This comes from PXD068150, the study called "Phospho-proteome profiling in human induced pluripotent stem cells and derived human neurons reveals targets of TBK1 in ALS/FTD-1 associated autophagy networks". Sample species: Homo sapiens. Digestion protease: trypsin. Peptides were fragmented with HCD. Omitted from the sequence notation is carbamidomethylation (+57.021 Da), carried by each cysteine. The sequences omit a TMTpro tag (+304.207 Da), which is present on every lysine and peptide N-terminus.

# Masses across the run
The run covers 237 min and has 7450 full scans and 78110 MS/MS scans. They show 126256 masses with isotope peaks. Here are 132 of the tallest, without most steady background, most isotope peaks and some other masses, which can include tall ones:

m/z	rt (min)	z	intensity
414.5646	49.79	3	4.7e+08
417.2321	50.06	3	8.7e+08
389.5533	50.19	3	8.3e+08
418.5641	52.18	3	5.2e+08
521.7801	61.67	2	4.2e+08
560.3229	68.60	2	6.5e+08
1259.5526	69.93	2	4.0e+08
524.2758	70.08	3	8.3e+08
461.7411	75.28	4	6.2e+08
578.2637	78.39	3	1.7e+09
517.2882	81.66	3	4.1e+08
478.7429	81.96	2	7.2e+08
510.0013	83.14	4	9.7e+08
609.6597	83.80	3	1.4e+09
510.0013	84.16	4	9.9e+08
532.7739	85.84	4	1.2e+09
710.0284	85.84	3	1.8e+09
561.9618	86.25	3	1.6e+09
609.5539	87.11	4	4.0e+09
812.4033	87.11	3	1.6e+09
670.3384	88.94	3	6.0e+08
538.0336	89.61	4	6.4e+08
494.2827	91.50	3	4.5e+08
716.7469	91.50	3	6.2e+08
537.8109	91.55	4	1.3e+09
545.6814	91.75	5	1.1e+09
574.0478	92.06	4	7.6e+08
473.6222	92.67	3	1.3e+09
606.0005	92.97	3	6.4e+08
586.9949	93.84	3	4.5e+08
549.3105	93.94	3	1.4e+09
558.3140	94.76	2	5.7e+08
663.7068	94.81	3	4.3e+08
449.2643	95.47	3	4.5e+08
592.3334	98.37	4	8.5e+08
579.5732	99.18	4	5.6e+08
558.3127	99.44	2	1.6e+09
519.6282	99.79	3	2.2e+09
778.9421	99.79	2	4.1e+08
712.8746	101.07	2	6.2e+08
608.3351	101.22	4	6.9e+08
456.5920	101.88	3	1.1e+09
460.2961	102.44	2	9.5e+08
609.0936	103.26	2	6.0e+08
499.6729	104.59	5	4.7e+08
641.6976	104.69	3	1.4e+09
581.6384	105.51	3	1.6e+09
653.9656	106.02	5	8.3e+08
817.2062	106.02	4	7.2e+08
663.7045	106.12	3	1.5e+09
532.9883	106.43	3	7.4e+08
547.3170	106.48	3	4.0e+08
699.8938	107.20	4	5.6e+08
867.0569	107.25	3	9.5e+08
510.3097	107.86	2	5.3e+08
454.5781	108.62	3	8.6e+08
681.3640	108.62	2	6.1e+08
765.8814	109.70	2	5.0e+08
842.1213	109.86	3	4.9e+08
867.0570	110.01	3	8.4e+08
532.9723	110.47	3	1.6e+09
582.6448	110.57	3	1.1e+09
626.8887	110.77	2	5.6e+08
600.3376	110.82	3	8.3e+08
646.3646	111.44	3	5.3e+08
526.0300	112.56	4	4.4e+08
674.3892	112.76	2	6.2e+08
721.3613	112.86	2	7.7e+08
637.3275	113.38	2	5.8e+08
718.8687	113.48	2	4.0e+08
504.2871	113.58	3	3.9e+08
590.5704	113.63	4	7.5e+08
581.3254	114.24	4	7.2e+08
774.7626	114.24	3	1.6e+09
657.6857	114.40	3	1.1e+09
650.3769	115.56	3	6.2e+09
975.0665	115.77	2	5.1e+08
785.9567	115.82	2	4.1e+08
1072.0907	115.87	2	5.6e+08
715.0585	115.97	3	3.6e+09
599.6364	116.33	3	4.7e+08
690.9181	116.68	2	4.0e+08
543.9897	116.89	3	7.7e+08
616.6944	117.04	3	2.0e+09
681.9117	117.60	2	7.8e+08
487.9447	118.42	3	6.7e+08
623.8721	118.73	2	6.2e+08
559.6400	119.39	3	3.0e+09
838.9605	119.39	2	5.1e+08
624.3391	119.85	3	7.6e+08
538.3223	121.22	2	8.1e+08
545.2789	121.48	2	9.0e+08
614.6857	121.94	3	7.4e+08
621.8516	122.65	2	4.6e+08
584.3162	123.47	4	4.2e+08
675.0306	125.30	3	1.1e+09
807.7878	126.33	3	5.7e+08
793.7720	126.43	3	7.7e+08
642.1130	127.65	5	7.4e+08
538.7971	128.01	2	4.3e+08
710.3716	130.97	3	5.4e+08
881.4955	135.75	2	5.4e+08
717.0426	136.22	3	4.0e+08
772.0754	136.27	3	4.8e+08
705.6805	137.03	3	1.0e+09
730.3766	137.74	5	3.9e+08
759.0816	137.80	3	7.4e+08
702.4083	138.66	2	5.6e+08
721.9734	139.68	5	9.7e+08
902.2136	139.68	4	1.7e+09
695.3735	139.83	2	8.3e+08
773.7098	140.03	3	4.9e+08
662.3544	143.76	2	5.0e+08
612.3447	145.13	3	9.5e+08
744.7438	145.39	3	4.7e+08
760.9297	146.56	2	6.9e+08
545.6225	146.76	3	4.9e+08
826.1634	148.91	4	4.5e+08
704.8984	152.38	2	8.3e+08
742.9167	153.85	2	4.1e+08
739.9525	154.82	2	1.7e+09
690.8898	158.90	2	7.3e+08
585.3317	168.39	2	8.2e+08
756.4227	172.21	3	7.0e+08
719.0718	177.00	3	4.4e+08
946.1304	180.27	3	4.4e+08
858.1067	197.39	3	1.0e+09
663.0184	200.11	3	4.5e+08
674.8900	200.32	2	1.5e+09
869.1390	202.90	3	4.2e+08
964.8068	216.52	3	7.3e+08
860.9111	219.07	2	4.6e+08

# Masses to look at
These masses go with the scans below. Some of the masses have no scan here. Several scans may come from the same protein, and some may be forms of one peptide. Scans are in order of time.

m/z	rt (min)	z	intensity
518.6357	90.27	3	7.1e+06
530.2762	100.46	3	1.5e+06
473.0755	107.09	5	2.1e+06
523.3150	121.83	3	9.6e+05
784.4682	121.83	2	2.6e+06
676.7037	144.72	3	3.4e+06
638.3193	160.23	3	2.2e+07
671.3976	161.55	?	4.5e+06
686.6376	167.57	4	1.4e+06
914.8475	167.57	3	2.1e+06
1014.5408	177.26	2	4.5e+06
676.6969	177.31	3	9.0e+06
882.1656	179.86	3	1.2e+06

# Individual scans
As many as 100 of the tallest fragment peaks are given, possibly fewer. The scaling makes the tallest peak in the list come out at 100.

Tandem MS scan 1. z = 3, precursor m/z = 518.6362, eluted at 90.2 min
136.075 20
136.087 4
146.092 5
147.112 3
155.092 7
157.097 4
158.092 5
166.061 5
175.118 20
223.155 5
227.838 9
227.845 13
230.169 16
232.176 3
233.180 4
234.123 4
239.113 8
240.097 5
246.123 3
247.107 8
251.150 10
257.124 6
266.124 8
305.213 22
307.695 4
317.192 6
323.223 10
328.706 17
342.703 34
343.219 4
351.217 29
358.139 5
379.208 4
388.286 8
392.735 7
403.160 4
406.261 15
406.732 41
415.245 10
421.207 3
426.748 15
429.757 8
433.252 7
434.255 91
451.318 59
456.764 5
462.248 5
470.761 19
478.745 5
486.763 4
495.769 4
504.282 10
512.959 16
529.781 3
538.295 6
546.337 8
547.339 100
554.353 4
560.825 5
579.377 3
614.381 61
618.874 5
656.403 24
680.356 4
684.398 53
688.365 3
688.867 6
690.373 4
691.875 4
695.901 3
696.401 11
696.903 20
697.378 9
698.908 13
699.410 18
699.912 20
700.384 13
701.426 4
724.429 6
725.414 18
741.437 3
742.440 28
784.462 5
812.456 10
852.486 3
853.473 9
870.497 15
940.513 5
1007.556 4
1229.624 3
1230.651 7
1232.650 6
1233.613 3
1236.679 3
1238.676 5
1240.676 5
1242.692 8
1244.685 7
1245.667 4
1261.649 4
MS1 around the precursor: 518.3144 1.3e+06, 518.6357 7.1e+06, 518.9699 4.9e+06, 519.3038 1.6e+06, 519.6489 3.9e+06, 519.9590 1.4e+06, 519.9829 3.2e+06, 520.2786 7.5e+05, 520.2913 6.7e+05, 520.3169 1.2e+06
Labelled peaks:
y1 +K	451.32
y2 +Y	614.38
y2++	307.70
y3 +Q	742.44
y4 +Q	870.50
y5 +H	1007.56
y5++	504.28
y6++ +L	560.83
b1 +E	434.26
b2 +L	547.34
b3 +H	684.40
b3++	342.70
b4 +Q	812.46
b4++	406.73
b5 +Q	940.51
b5++	470.76
y3-H2O	724.43
y3-NH3	725.41
y4-H2O	852.49
y4-NH3	853.47
y5-NH3++	495.77
b5-NH3++	462.25
a1	406.26
a3	656.40
a4	784.46
precursor-NH3+++	512.96
internal LH-CO	223.16
internal LH	251.15
internal QQ	257.12
internal HQ	266.12
internal LHQ	379.21
immonium Y	136.08
tag ion	305.21
Putative peptide: ELHQQYK - 0.99
From: Lysine-specific histone demethylase 1A (KDM1A, O60341)

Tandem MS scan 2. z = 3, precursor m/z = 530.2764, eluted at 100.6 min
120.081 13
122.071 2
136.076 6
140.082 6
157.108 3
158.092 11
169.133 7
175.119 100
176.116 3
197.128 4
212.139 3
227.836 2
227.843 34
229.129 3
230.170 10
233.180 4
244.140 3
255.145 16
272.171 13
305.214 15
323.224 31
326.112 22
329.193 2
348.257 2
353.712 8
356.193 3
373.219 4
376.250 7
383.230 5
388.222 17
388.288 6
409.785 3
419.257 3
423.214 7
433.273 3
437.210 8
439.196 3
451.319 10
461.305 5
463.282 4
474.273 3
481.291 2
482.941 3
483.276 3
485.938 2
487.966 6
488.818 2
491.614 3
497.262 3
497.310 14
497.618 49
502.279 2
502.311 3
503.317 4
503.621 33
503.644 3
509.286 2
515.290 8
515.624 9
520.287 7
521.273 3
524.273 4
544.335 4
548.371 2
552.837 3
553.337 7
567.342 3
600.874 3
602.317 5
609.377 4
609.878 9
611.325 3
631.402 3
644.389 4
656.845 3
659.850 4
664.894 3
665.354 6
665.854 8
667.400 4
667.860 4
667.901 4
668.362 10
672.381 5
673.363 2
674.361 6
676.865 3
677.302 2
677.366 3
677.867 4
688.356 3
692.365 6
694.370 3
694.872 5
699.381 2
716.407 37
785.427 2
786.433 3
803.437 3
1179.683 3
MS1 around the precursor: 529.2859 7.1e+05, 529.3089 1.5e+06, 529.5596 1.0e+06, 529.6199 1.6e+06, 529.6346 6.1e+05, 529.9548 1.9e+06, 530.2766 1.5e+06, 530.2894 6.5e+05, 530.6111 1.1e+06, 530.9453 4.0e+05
Labelled peaks:
y1 +R	175.12
y2 +P	272.17
y3 +T	373.22
y4 +F	520.29
y6 +PV	716.41
b1 +A	376.25
b2 +S	463.28
b4++ +SR	353.71
b5++ +S(ph)	437.21
y1-H2O	157.11
y1-NH3	158.09
y2-NH3	255.15
y3-NH3	356.19
y4-H2O	502.28
y6-NH3	699.38
y7-H3PO4	785.43
b5-H3PO4++	388.22
a1	348.26
precursor-H3PO4+++	497.62
precursor-H2O+++	524.27
internal PV-CO	169.13
internal PV	197.13
internal SR	244.14
immonium F	120.08
tag ion	305.21
Putative peptide: ASSRS(ph)PVFTPR - 0.90; else ASS(ph)RSPVFTPR - 0.05
The fragments leave the site open.
From: Isoform 3 of Guanine nucleotide exchange factor VAV2 (VAV2, P52735-3)

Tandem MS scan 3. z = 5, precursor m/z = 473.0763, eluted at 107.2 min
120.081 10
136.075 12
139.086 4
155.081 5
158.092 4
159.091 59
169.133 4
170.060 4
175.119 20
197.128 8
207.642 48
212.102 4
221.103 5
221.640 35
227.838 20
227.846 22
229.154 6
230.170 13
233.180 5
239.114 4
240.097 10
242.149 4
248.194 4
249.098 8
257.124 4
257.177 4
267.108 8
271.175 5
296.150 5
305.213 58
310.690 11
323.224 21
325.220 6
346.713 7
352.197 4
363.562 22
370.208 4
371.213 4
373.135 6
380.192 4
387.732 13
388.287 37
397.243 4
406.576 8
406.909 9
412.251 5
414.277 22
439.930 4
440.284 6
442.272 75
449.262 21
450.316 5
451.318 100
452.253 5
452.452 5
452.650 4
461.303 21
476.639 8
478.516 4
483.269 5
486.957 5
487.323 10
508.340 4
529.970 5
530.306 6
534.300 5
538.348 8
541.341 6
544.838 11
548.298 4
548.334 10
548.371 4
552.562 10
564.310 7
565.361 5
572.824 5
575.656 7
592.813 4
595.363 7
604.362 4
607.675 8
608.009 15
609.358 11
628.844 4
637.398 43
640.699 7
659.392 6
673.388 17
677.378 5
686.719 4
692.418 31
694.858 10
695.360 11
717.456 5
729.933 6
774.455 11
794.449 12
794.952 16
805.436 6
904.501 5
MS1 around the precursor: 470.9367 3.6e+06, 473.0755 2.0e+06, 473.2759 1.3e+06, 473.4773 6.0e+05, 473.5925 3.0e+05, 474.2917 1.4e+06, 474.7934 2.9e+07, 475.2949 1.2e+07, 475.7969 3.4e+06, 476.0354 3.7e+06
Labelled peaks:
y1 +K	451.32
y2 +W	637.40
y3 +H	774.46
y3++	387.73
y4++ +E	452.25
y6++ +QI	572.82
y8++ +DE	694.86
y9+++ +K	607.68
y10+++ +V	640.70
b1 +H	442.27
b1++	221.64
b2 +V	541.34
b2++	271.18
b3++ +K	487.32
b3+++	325.22
b4++ +D	544.84
b4+++	363.56
b5++ +E	609.36
b5+++	406.58
b6++ +Q	673.39
b6+++	449.26
b7++ +I	729.93
b7+++	486.96
b8++ +E	794.45
b8+++	529.97
b9+++ +H	575.66
y2-NH3++	310.69
y6-NH3++	564.31
a1	414.28
internal EH-CO	239.11
internal QI	242.15
internal EH-H2O	249.10
internal EH	267.11
internal DEQ	373.14
internal IEH	380.19
internal KD	548.33
internal KDE	677.38
internal KDEQ	805.44
immonium W	159.09
tag ion	305.21
b5+++ 13C	406.91
b8+++ 13C	530.31
y9+++ 13C	608.01
y8++ 13C	695.36
b8++ 13C	794.95
Putative peptide: HVKDEQIEHWK - 0.99
From: Lysine-specific histone demethylase 1A (KDM1A, O60341)

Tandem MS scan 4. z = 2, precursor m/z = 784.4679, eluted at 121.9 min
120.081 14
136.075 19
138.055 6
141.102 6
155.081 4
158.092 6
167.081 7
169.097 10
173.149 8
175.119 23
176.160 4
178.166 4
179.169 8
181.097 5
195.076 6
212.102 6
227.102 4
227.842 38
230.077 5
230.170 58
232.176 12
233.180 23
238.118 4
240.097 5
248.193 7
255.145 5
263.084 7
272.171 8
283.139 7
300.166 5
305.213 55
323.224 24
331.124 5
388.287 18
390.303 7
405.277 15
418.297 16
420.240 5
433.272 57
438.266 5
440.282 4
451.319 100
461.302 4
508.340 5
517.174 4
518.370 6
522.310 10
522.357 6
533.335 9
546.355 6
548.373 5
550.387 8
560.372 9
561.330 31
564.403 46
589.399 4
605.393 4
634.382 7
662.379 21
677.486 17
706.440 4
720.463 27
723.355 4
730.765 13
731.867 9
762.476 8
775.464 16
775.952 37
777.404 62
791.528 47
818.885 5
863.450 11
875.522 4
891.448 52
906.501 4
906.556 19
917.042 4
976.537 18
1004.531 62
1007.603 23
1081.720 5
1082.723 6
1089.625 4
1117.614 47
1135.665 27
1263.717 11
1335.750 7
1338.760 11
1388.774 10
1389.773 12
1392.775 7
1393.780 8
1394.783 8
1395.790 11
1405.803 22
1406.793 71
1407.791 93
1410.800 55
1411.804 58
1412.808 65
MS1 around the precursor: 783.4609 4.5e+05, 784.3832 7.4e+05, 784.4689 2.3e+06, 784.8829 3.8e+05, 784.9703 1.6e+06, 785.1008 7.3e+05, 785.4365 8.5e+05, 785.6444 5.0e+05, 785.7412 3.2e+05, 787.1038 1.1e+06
Labelled peaks:
y1 +K	451.32
y2 +L	564.40
y3 +L	677.49
y4 +N	791.53
y5 +D	906.56
y6 +T	1007.60
y7 +Q	1135.67
b1 +Q	433.27
b2 +Q	561.33
b3 +T	662.38
b4 +D	777.40
b5 +N	891.45
b6 +L	1004.53
b7 +L	1117.61
a1	405.28
a2	533.34
a3	634.38
a5	863.45
a6	976.54
a7	1089.63
precursor-H2O++	775.46
precursor-NH3++	775.95
internal TDN	331.12
tag ion	305.21
Putative peptide: QQTDNLLK - 0.99
From: Isoform 3 of Guanine nucleotide exchange factor VAV2 (VAV2, P52735-3) (or a close relative)

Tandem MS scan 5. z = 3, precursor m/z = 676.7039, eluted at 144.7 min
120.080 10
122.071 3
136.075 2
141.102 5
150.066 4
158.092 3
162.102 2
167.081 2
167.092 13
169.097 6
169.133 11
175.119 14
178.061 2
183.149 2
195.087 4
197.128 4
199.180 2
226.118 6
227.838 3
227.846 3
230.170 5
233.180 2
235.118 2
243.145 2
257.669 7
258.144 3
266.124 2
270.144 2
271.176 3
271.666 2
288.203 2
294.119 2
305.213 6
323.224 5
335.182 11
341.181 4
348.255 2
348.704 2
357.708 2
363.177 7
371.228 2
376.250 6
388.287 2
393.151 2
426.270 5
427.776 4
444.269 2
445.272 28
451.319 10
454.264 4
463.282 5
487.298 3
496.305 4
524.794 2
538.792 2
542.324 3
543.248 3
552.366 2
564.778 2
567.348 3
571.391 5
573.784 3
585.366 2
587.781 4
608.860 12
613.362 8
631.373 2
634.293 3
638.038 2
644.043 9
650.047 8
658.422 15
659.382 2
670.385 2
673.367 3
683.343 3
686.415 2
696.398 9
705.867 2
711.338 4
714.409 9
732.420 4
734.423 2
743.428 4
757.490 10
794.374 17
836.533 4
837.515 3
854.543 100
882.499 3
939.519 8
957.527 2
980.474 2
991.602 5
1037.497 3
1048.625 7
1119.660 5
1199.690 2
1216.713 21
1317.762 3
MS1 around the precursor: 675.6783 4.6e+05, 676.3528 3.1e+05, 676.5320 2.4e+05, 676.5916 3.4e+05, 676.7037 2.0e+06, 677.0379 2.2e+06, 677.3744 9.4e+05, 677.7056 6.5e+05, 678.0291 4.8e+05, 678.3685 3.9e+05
Labelled peaks:
y1 +R	175.12
y2 +L	288.20
y5 +GLL	571.39
y6 +S	658.42
y7 +V	757.49
y8 +P	854.54
y8++	427.78
y9 +H	991.60
y9++	496.31
y10 +G	1048.63
y11 +A	1119.66
y12 +P	1216.71
y12++	608.86
y13 +T	1317.76
y13++	659.38
y15++ +PA	743.43
b1 +A	376.25
b2 +S(ph)	543.25
b4 +PA	711.34
b7 +TPA	980.47
b8 +G	1037.50
b9++ +H	587.78
y1-NH3	158.09
y2-NH3	271.18
y8-H2O	836.53
y8-NH3	837.52
y9-H2O++	487.30
y12-NH3	1199.69
y15-H2O++	734.42
b2-H3PO4	445.27
b3-H3PO4	542.32
b4-H3PO4	613.36
b5-H3PO4	714.41
b5-H2O	794.37
b7-H3PO4	882.50
b8-H3PO4	939.52
b9-H3PO4++	538.79
a1	348.26
a4	683.34
precursor-H3PO4+++	644.04
internal PA-CO	141.10
internal GH-CO	167.09
internal PA	169.10
internal PV-CO	169.13
internal GH	195.09
internal PV	197.13
internal PAG	226.12
internal HP	235.12
internal SGL	258.14
internal AGH	266.12
internal PAT	270.14
internal ATPA	341.18
internal PAGH	363.18
internal SGLL	371.23
internal PVSGL	454.26
internal PVSGLL	567.35
tag ion	305.21
Putative peptide: AS(ph)PATPAGHPVSGLLLR - 0.99
From: Fibrosin-1-like protein (FBRSL1, Q9HCM7)

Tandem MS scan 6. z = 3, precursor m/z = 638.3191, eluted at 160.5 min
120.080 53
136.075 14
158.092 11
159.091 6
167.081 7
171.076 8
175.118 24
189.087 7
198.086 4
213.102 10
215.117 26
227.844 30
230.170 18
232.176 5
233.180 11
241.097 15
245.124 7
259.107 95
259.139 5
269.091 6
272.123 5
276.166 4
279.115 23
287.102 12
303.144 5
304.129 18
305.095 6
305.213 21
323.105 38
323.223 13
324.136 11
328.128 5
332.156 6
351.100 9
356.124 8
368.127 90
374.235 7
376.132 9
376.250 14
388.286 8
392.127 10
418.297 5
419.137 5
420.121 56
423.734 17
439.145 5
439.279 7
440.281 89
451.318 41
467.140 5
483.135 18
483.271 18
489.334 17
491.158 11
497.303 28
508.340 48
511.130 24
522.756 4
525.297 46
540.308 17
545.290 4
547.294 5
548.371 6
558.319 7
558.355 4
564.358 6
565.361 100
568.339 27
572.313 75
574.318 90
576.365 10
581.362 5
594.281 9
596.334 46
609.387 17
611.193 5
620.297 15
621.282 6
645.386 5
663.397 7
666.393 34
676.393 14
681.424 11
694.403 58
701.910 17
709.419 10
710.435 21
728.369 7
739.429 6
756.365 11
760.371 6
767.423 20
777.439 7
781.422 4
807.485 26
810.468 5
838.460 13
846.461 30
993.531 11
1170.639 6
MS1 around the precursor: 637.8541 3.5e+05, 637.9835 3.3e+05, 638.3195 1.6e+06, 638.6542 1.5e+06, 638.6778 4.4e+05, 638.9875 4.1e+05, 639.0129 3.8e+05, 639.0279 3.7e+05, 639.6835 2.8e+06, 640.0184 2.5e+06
Labelled peaks: no ion series assigned
Putative peptide: not identified

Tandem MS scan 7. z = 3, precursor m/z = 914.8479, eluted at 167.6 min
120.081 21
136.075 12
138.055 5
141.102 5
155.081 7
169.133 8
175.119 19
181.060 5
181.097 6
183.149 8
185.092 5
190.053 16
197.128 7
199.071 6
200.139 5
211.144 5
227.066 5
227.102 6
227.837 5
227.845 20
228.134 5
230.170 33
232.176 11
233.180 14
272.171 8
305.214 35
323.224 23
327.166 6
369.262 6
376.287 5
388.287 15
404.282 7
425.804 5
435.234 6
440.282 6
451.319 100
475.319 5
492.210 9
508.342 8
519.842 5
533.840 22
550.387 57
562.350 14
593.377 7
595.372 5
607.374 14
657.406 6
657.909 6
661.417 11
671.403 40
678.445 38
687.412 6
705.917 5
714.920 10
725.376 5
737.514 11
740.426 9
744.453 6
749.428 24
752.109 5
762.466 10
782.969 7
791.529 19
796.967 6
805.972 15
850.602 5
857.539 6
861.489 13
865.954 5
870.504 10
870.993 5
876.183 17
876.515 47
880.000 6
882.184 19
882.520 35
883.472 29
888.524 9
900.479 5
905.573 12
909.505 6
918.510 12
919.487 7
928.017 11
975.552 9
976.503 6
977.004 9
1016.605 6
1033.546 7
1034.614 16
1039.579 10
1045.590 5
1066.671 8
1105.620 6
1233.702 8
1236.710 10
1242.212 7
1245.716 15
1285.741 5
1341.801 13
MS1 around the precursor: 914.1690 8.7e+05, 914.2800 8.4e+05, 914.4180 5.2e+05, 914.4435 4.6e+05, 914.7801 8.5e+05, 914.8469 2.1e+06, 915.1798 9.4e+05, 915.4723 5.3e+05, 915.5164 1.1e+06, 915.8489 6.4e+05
Labelled peaks:
y1 +K	451.32
y2 +V	550.39
y3 +Q	678.45
y4 +L	791.53
y5 +N	905.57
y6 +E	1034.61
b1 +K	737.51
b1++	369.26
b2 +I	850.60
b2++	425.80
b4 +SE	1066.67
b4++	533.84
b5++ +F	607.37
b6 +Q	1341.80
b6++	671.40
b7++ +S	714.92
b10++ +S(ph)IE	919.49
b11++ +N	976.50
y3-NH3	661.42
y6-H2O	1016.61
b7-H2O++	705.92
b8-H3PO4++	749.43
b9-H3PO4++	805.97
precursor-H3PO4+++	882.18
internal NL-CO	200.14
internal NL	228.13
internal SEFQ	492.21
immonium F	120.08
tag ion	305.21
precursor-H3PO4+++ 13C	882.52
b11++ 13C	977.00
Putative peptide: KISEFQSS(ph)IENLQVK - 0.70; else KISEFQS(ph)SIENLQVK - 0.25
The fragments leave the site open.
From: Isoform 3 of Guanine nucleotide exchange factor VAV2 (VAV2, P52735-3) (or a close relative)

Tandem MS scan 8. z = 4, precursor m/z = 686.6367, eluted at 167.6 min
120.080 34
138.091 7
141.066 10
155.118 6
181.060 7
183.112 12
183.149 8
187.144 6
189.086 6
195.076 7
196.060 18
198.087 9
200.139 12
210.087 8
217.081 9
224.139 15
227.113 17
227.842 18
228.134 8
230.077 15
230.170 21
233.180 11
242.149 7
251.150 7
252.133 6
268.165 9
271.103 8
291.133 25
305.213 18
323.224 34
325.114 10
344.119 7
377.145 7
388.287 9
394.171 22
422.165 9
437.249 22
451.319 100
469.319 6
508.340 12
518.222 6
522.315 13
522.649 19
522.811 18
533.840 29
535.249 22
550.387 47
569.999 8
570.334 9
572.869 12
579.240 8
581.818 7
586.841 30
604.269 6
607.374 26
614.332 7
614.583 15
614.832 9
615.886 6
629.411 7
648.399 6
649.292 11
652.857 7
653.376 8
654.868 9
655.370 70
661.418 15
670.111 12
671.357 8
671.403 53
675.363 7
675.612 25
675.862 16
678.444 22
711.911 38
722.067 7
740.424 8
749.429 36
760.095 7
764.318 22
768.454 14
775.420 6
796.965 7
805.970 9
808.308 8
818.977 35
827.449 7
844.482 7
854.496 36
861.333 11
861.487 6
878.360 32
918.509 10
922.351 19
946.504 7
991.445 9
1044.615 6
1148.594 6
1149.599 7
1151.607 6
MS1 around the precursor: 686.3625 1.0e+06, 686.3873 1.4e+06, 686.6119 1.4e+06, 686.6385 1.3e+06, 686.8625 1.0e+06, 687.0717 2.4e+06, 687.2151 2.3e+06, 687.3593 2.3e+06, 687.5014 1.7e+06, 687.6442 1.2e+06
Labelled peaks:
y1 +K	451.32
y2 +V	550.39
y3 +Q	678.44
b3++ +KIS	469.32
b4++ +E	533.84
b5++ +F	607.37
b6++ +Q	671.40
y3-NH3	661.42
b8-H3PO4++	749.43
b9-H3PO4++	805.97
immonium F	120.08
tag ion	305.21
Putative peptide: KISEFQSS(ph)IENLQVK at M+1 - 0.55; else KISEFQS(ph)SIENLQVK at M+1 - 0.40
The fragments leave the site open.
From: Isoform 3 of Guanine nucleotide exchange factor VAV2 (VAV2, P52735-3) (or a close relative)

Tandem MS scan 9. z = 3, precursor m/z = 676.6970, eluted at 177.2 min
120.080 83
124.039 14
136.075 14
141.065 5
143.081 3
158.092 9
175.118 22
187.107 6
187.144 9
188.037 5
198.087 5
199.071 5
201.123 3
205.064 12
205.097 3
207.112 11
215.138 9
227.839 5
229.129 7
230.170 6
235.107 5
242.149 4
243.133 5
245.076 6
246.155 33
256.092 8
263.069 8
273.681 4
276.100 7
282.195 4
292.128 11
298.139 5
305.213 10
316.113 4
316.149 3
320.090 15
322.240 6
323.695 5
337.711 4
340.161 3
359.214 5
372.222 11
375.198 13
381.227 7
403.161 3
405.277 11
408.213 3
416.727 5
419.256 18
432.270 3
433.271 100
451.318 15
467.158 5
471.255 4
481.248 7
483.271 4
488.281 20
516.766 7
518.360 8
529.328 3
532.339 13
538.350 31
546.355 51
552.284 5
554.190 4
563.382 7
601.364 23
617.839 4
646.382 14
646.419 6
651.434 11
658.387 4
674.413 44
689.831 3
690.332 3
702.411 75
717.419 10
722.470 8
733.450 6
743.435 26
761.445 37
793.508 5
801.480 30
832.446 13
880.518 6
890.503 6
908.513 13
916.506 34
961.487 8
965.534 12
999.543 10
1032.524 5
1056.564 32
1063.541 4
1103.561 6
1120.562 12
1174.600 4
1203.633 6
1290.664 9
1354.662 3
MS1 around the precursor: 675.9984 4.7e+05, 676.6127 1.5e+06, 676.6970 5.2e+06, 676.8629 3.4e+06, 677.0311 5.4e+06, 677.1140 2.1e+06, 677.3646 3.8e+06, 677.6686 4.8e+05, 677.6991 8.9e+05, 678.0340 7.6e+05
Labelled peaks:
y1 +R	175.12
y2 +A	246.16
y3 +E	375.20
y4 +L	488.28
y5 +L	601.36
y6 +T	702.41
y7 +V	801.48
y8 +D	916.51
y9 +M(ox)	1063.54
y10 +G	1120.56
y12 +SF	1354.66
b1 +Q	433.27
b2 +L	546.36
b3 +Q	674.41
b4 +S	761.45
b5 +F	908.51
b6 +G	965.53
y1-NH3	158.09
y2-NH3	229.13
y4-NH3	471.26
y9-CH4SO	999.54
y10-CH4SO	1056.56
y11-CH4SO	1203.63
y12-CH4SO	1290.66
b2-NH3	529.33
b4-H2O	743.44
b5-H2O	890.50
a1	405.28
a2	518.36
a3	646.42
a4	733.45
a5	880.52
internal TL-CO	187.14
internal VT	201.12
internal GM(ox)	205.06
internal FG	205.10
internal SF-CO	207.11
internal TL	215.14
internal SF	235.11
internal LQ	242.15
internal LE	243.13
internal M(ox)D	263.07
internal SFG	292.13
internal DVT-H2O	298.14
internal DVT	316.15
internal GM(ox)D	320.09
internal FGM(ox)D	467.16
immonium F	120.08
tag ion	305.21
Putative peptide: QLQSFGM(ox)DVTLLEAR - 0.99
From: Lysine-specific histone demethylase 1A (KDM1A, O60341)
Probably co-isolated: NINADEAAAM(ox)GAVYQAAALSK (4+, m/z 676.61): y1 451.32, b2 532.34, y2 538.35, b3 646.38, y3 651.43, b4 717.42, y4 722.47, y5 793.51, b5 832.45, b6 961.49, b7 1032.52, b8 1103.56, b9 1174.60

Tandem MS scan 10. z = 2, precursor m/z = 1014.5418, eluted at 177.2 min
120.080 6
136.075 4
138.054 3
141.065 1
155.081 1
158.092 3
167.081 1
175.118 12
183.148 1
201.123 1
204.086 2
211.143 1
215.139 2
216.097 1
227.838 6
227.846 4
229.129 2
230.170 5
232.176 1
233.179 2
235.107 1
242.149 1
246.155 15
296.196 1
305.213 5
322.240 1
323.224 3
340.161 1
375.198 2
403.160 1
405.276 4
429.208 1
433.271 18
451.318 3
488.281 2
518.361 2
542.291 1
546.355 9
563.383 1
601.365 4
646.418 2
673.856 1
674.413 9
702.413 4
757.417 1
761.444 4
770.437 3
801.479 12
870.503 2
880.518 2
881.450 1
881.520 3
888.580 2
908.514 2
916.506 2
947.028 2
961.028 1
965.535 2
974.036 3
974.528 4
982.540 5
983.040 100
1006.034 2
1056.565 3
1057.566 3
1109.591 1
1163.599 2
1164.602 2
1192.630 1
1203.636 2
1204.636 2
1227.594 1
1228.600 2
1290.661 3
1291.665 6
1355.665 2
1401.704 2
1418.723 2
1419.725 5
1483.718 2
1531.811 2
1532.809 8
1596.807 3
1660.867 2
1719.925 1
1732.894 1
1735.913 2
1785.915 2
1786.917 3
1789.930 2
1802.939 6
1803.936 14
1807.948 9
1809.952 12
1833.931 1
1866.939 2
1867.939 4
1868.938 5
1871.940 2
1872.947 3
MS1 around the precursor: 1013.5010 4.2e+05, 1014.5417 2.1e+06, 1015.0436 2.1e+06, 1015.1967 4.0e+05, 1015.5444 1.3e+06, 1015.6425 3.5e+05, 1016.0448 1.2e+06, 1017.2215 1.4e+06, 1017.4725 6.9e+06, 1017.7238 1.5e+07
The same neutral mass as scan 9, at another charge and at about the same time. The peaks in common include scan 9's y1, y2, y3, y4, y5, y6, y7 and y8.
Labelled peaks:
y1 +R	175.12
y2 +A	246.16
y3 +E	375.20
y4 +L	488.28
y5 +L	601.37
y6 +T	702.41
y7 +V	801.48
y8 +D	916.51
b1 +Q	433.27
b2 +L	546.36
b3 +Q	674.41
b4 +S	761.44
b5 +F	908.51
b6 +G	965.54
b8 +M(ox)D	1227.59
y1-NH3	158.09
y2-NH3	229.13
y10-CH4SO	1056.57
y11-CH4SO	1203.64
y12-CH4SO	1290.66
y13-CH4SO	1418.72
y14-CH4SO	1531.81
b8-CH4SO	1163.60
a1	405.28
a2	518.36
a3	646.42
a5	880.52
precursor-CH4SO++	982.54
immonium F	120.08
tag ion	305.21
y10-CH4SO 13C	1057.57
b8-CH4SO 13C	1164.60
y11-CH4SO 13C	1204.64
Putative peptide: QLQSFGM(ox)DVTLLEAR - 0.99
From: Lysine-specific histone demethylase 1A (KDM1A, O60341)

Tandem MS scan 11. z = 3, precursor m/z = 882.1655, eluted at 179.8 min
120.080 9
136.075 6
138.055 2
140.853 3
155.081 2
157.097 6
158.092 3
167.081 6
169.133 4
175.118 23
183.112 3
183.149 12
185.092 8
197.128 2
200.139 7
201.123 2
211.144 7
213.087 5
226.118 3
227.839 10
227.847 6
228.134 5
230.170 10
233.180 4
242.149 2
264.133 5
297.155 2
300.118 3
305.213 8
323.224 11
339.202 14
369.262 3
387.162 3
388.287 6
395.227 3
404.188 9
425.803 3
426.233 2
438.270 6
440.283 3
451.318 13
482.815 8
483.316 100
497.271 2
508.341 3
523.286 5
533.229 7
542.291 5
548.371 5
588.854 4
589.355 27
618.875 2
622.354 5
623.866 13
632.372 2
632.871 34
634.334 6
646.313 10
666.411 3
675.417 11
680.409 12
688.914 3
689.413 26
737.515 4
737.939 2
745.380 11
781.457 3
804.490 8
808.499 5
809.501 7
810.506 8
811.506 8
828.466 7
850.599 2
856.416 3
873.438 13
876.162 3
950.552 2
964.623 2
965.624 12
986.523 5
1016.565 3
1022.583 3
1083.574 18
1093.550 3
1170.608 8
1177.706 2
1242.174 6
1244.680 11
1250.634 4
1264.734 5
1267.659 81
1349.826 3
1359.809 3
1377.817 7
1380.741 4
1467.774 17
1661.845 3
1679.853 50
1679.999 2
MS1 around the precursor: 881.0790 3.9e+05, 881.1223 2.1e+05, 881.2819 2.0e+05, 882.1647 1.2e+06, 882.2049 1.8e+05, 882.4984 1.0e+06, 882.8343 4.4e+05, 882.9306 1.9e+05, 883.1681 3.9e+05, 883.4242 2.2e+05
Labelled peaks:
y1 +R	175.12
y3 +ND	404.19
y4 +E	533.23
y5 +I	646.31
y6 +V	745.38
y7 +Q	873.44
y8 +I	986.52
y9 +P	1083.57
y9++	542.29
y10 +S	1170.61
y11 +P	1267.66
y11++	634.33
y12 +I	1380.74
y13 +S	1467.77
y15 +PD	1679.85
b1 +K	737.52
b1++	369.26
b2 +L	850.60
b2++	425.80
b3 +D	965.62
b3++	483.32
b5 +PD	1177.71
b5++	589.36
b6 +S	1264.73
b6++	632.87
b7 +I	1377.82
b7++	689.41
b8++ +P	737.94
b9++ +S	781.46
b12++ +PIQ	950.55
y1-NH3	158.09
y3-NH3	387.16
y7-NH3	856.42
y11-NH3	1250.63
y15-H2O	1661.85
b6-H2O++	623.87
b7-H2O	1359.81
b7-H2O++	680.41
a7	1349.83
precursor-H2O+++	876.16
internal PS-CO	157.10
internal PS-H2O	167.08
internal SI-H2O	183.11
internal IP-CO	183.15
internal PS	185.09
internal QV-CO	200.14
internal SI	201.12
internal IP	211.14
internal DP	213.09
internal QV	228.13
internal IQ	242.15
internal PDS	300.12
internal PIQ	339.20
internal IPSP	395.23
internal SPIQ	426.23
internal PIQV	438.27
internal PSPIQ	523.29
internal PSPIQV	622.35
tag ion	305.21
Putative peptide: KLDPDSIPSPIQVIENDR - 0.99
From: Protein transport protein Sec24D (SEC24D, O94855)

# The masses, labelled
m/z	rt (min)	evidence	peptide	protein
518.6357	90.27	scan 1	ELHQQYK	KDM1A
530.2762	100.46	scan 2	ASSRS(ph)PVFTPR (site uncertain)	VAV2
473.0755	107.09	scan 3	HVKDEQIEHWK	KDM1A
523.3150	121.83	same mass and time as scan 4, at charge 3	QQTDNLLK	VAV2 (or a close relative)
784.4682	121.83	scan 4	QQTDNLLK	VAV2 (or a close relative)
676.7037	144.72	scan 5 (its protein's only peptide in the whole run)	AS(ph)PATPAGHPVSGLLLR	FBRSL1 (rests on one peptide)
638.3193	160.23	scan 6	unknown	-
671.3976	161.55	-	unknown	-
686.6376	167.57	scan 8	KISEFQSS(ph)IENLQVK at M+1 (site uncertain)	VAV2 (or a close relative)
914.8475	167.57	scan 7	KISEFQSS(ph)IENLQVK (site uncertain)	VAV2 (or a close relative)
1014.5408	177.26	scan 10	QLQSFGM(ox)DVTLLEAR	KDM1A
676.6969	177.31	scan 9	QLQSFGM(ox)DVTLLEAR	KDM1A
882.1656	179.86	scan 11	KLDPDSIPSPIQVIENDR	SEC24D

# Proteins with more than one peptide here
- Scans 1, 3, 9 and 10: 3 peptides of Lysine-specific histone demethylase 1A (KDM1A, O60341). These scans cover residues 296-310, 422-432 and 457-463 of its 852 residues.
- Scans 2, 4, 7 and 8: 3 peptides of Isoform 3 of Guanine nucleotide exchange factor VAV2 (VAV2, P52735-3). These scans cover residues 380-394, 671-678 and 767-777 of its 839 residues. 2 of the peptides could also come from a close relative.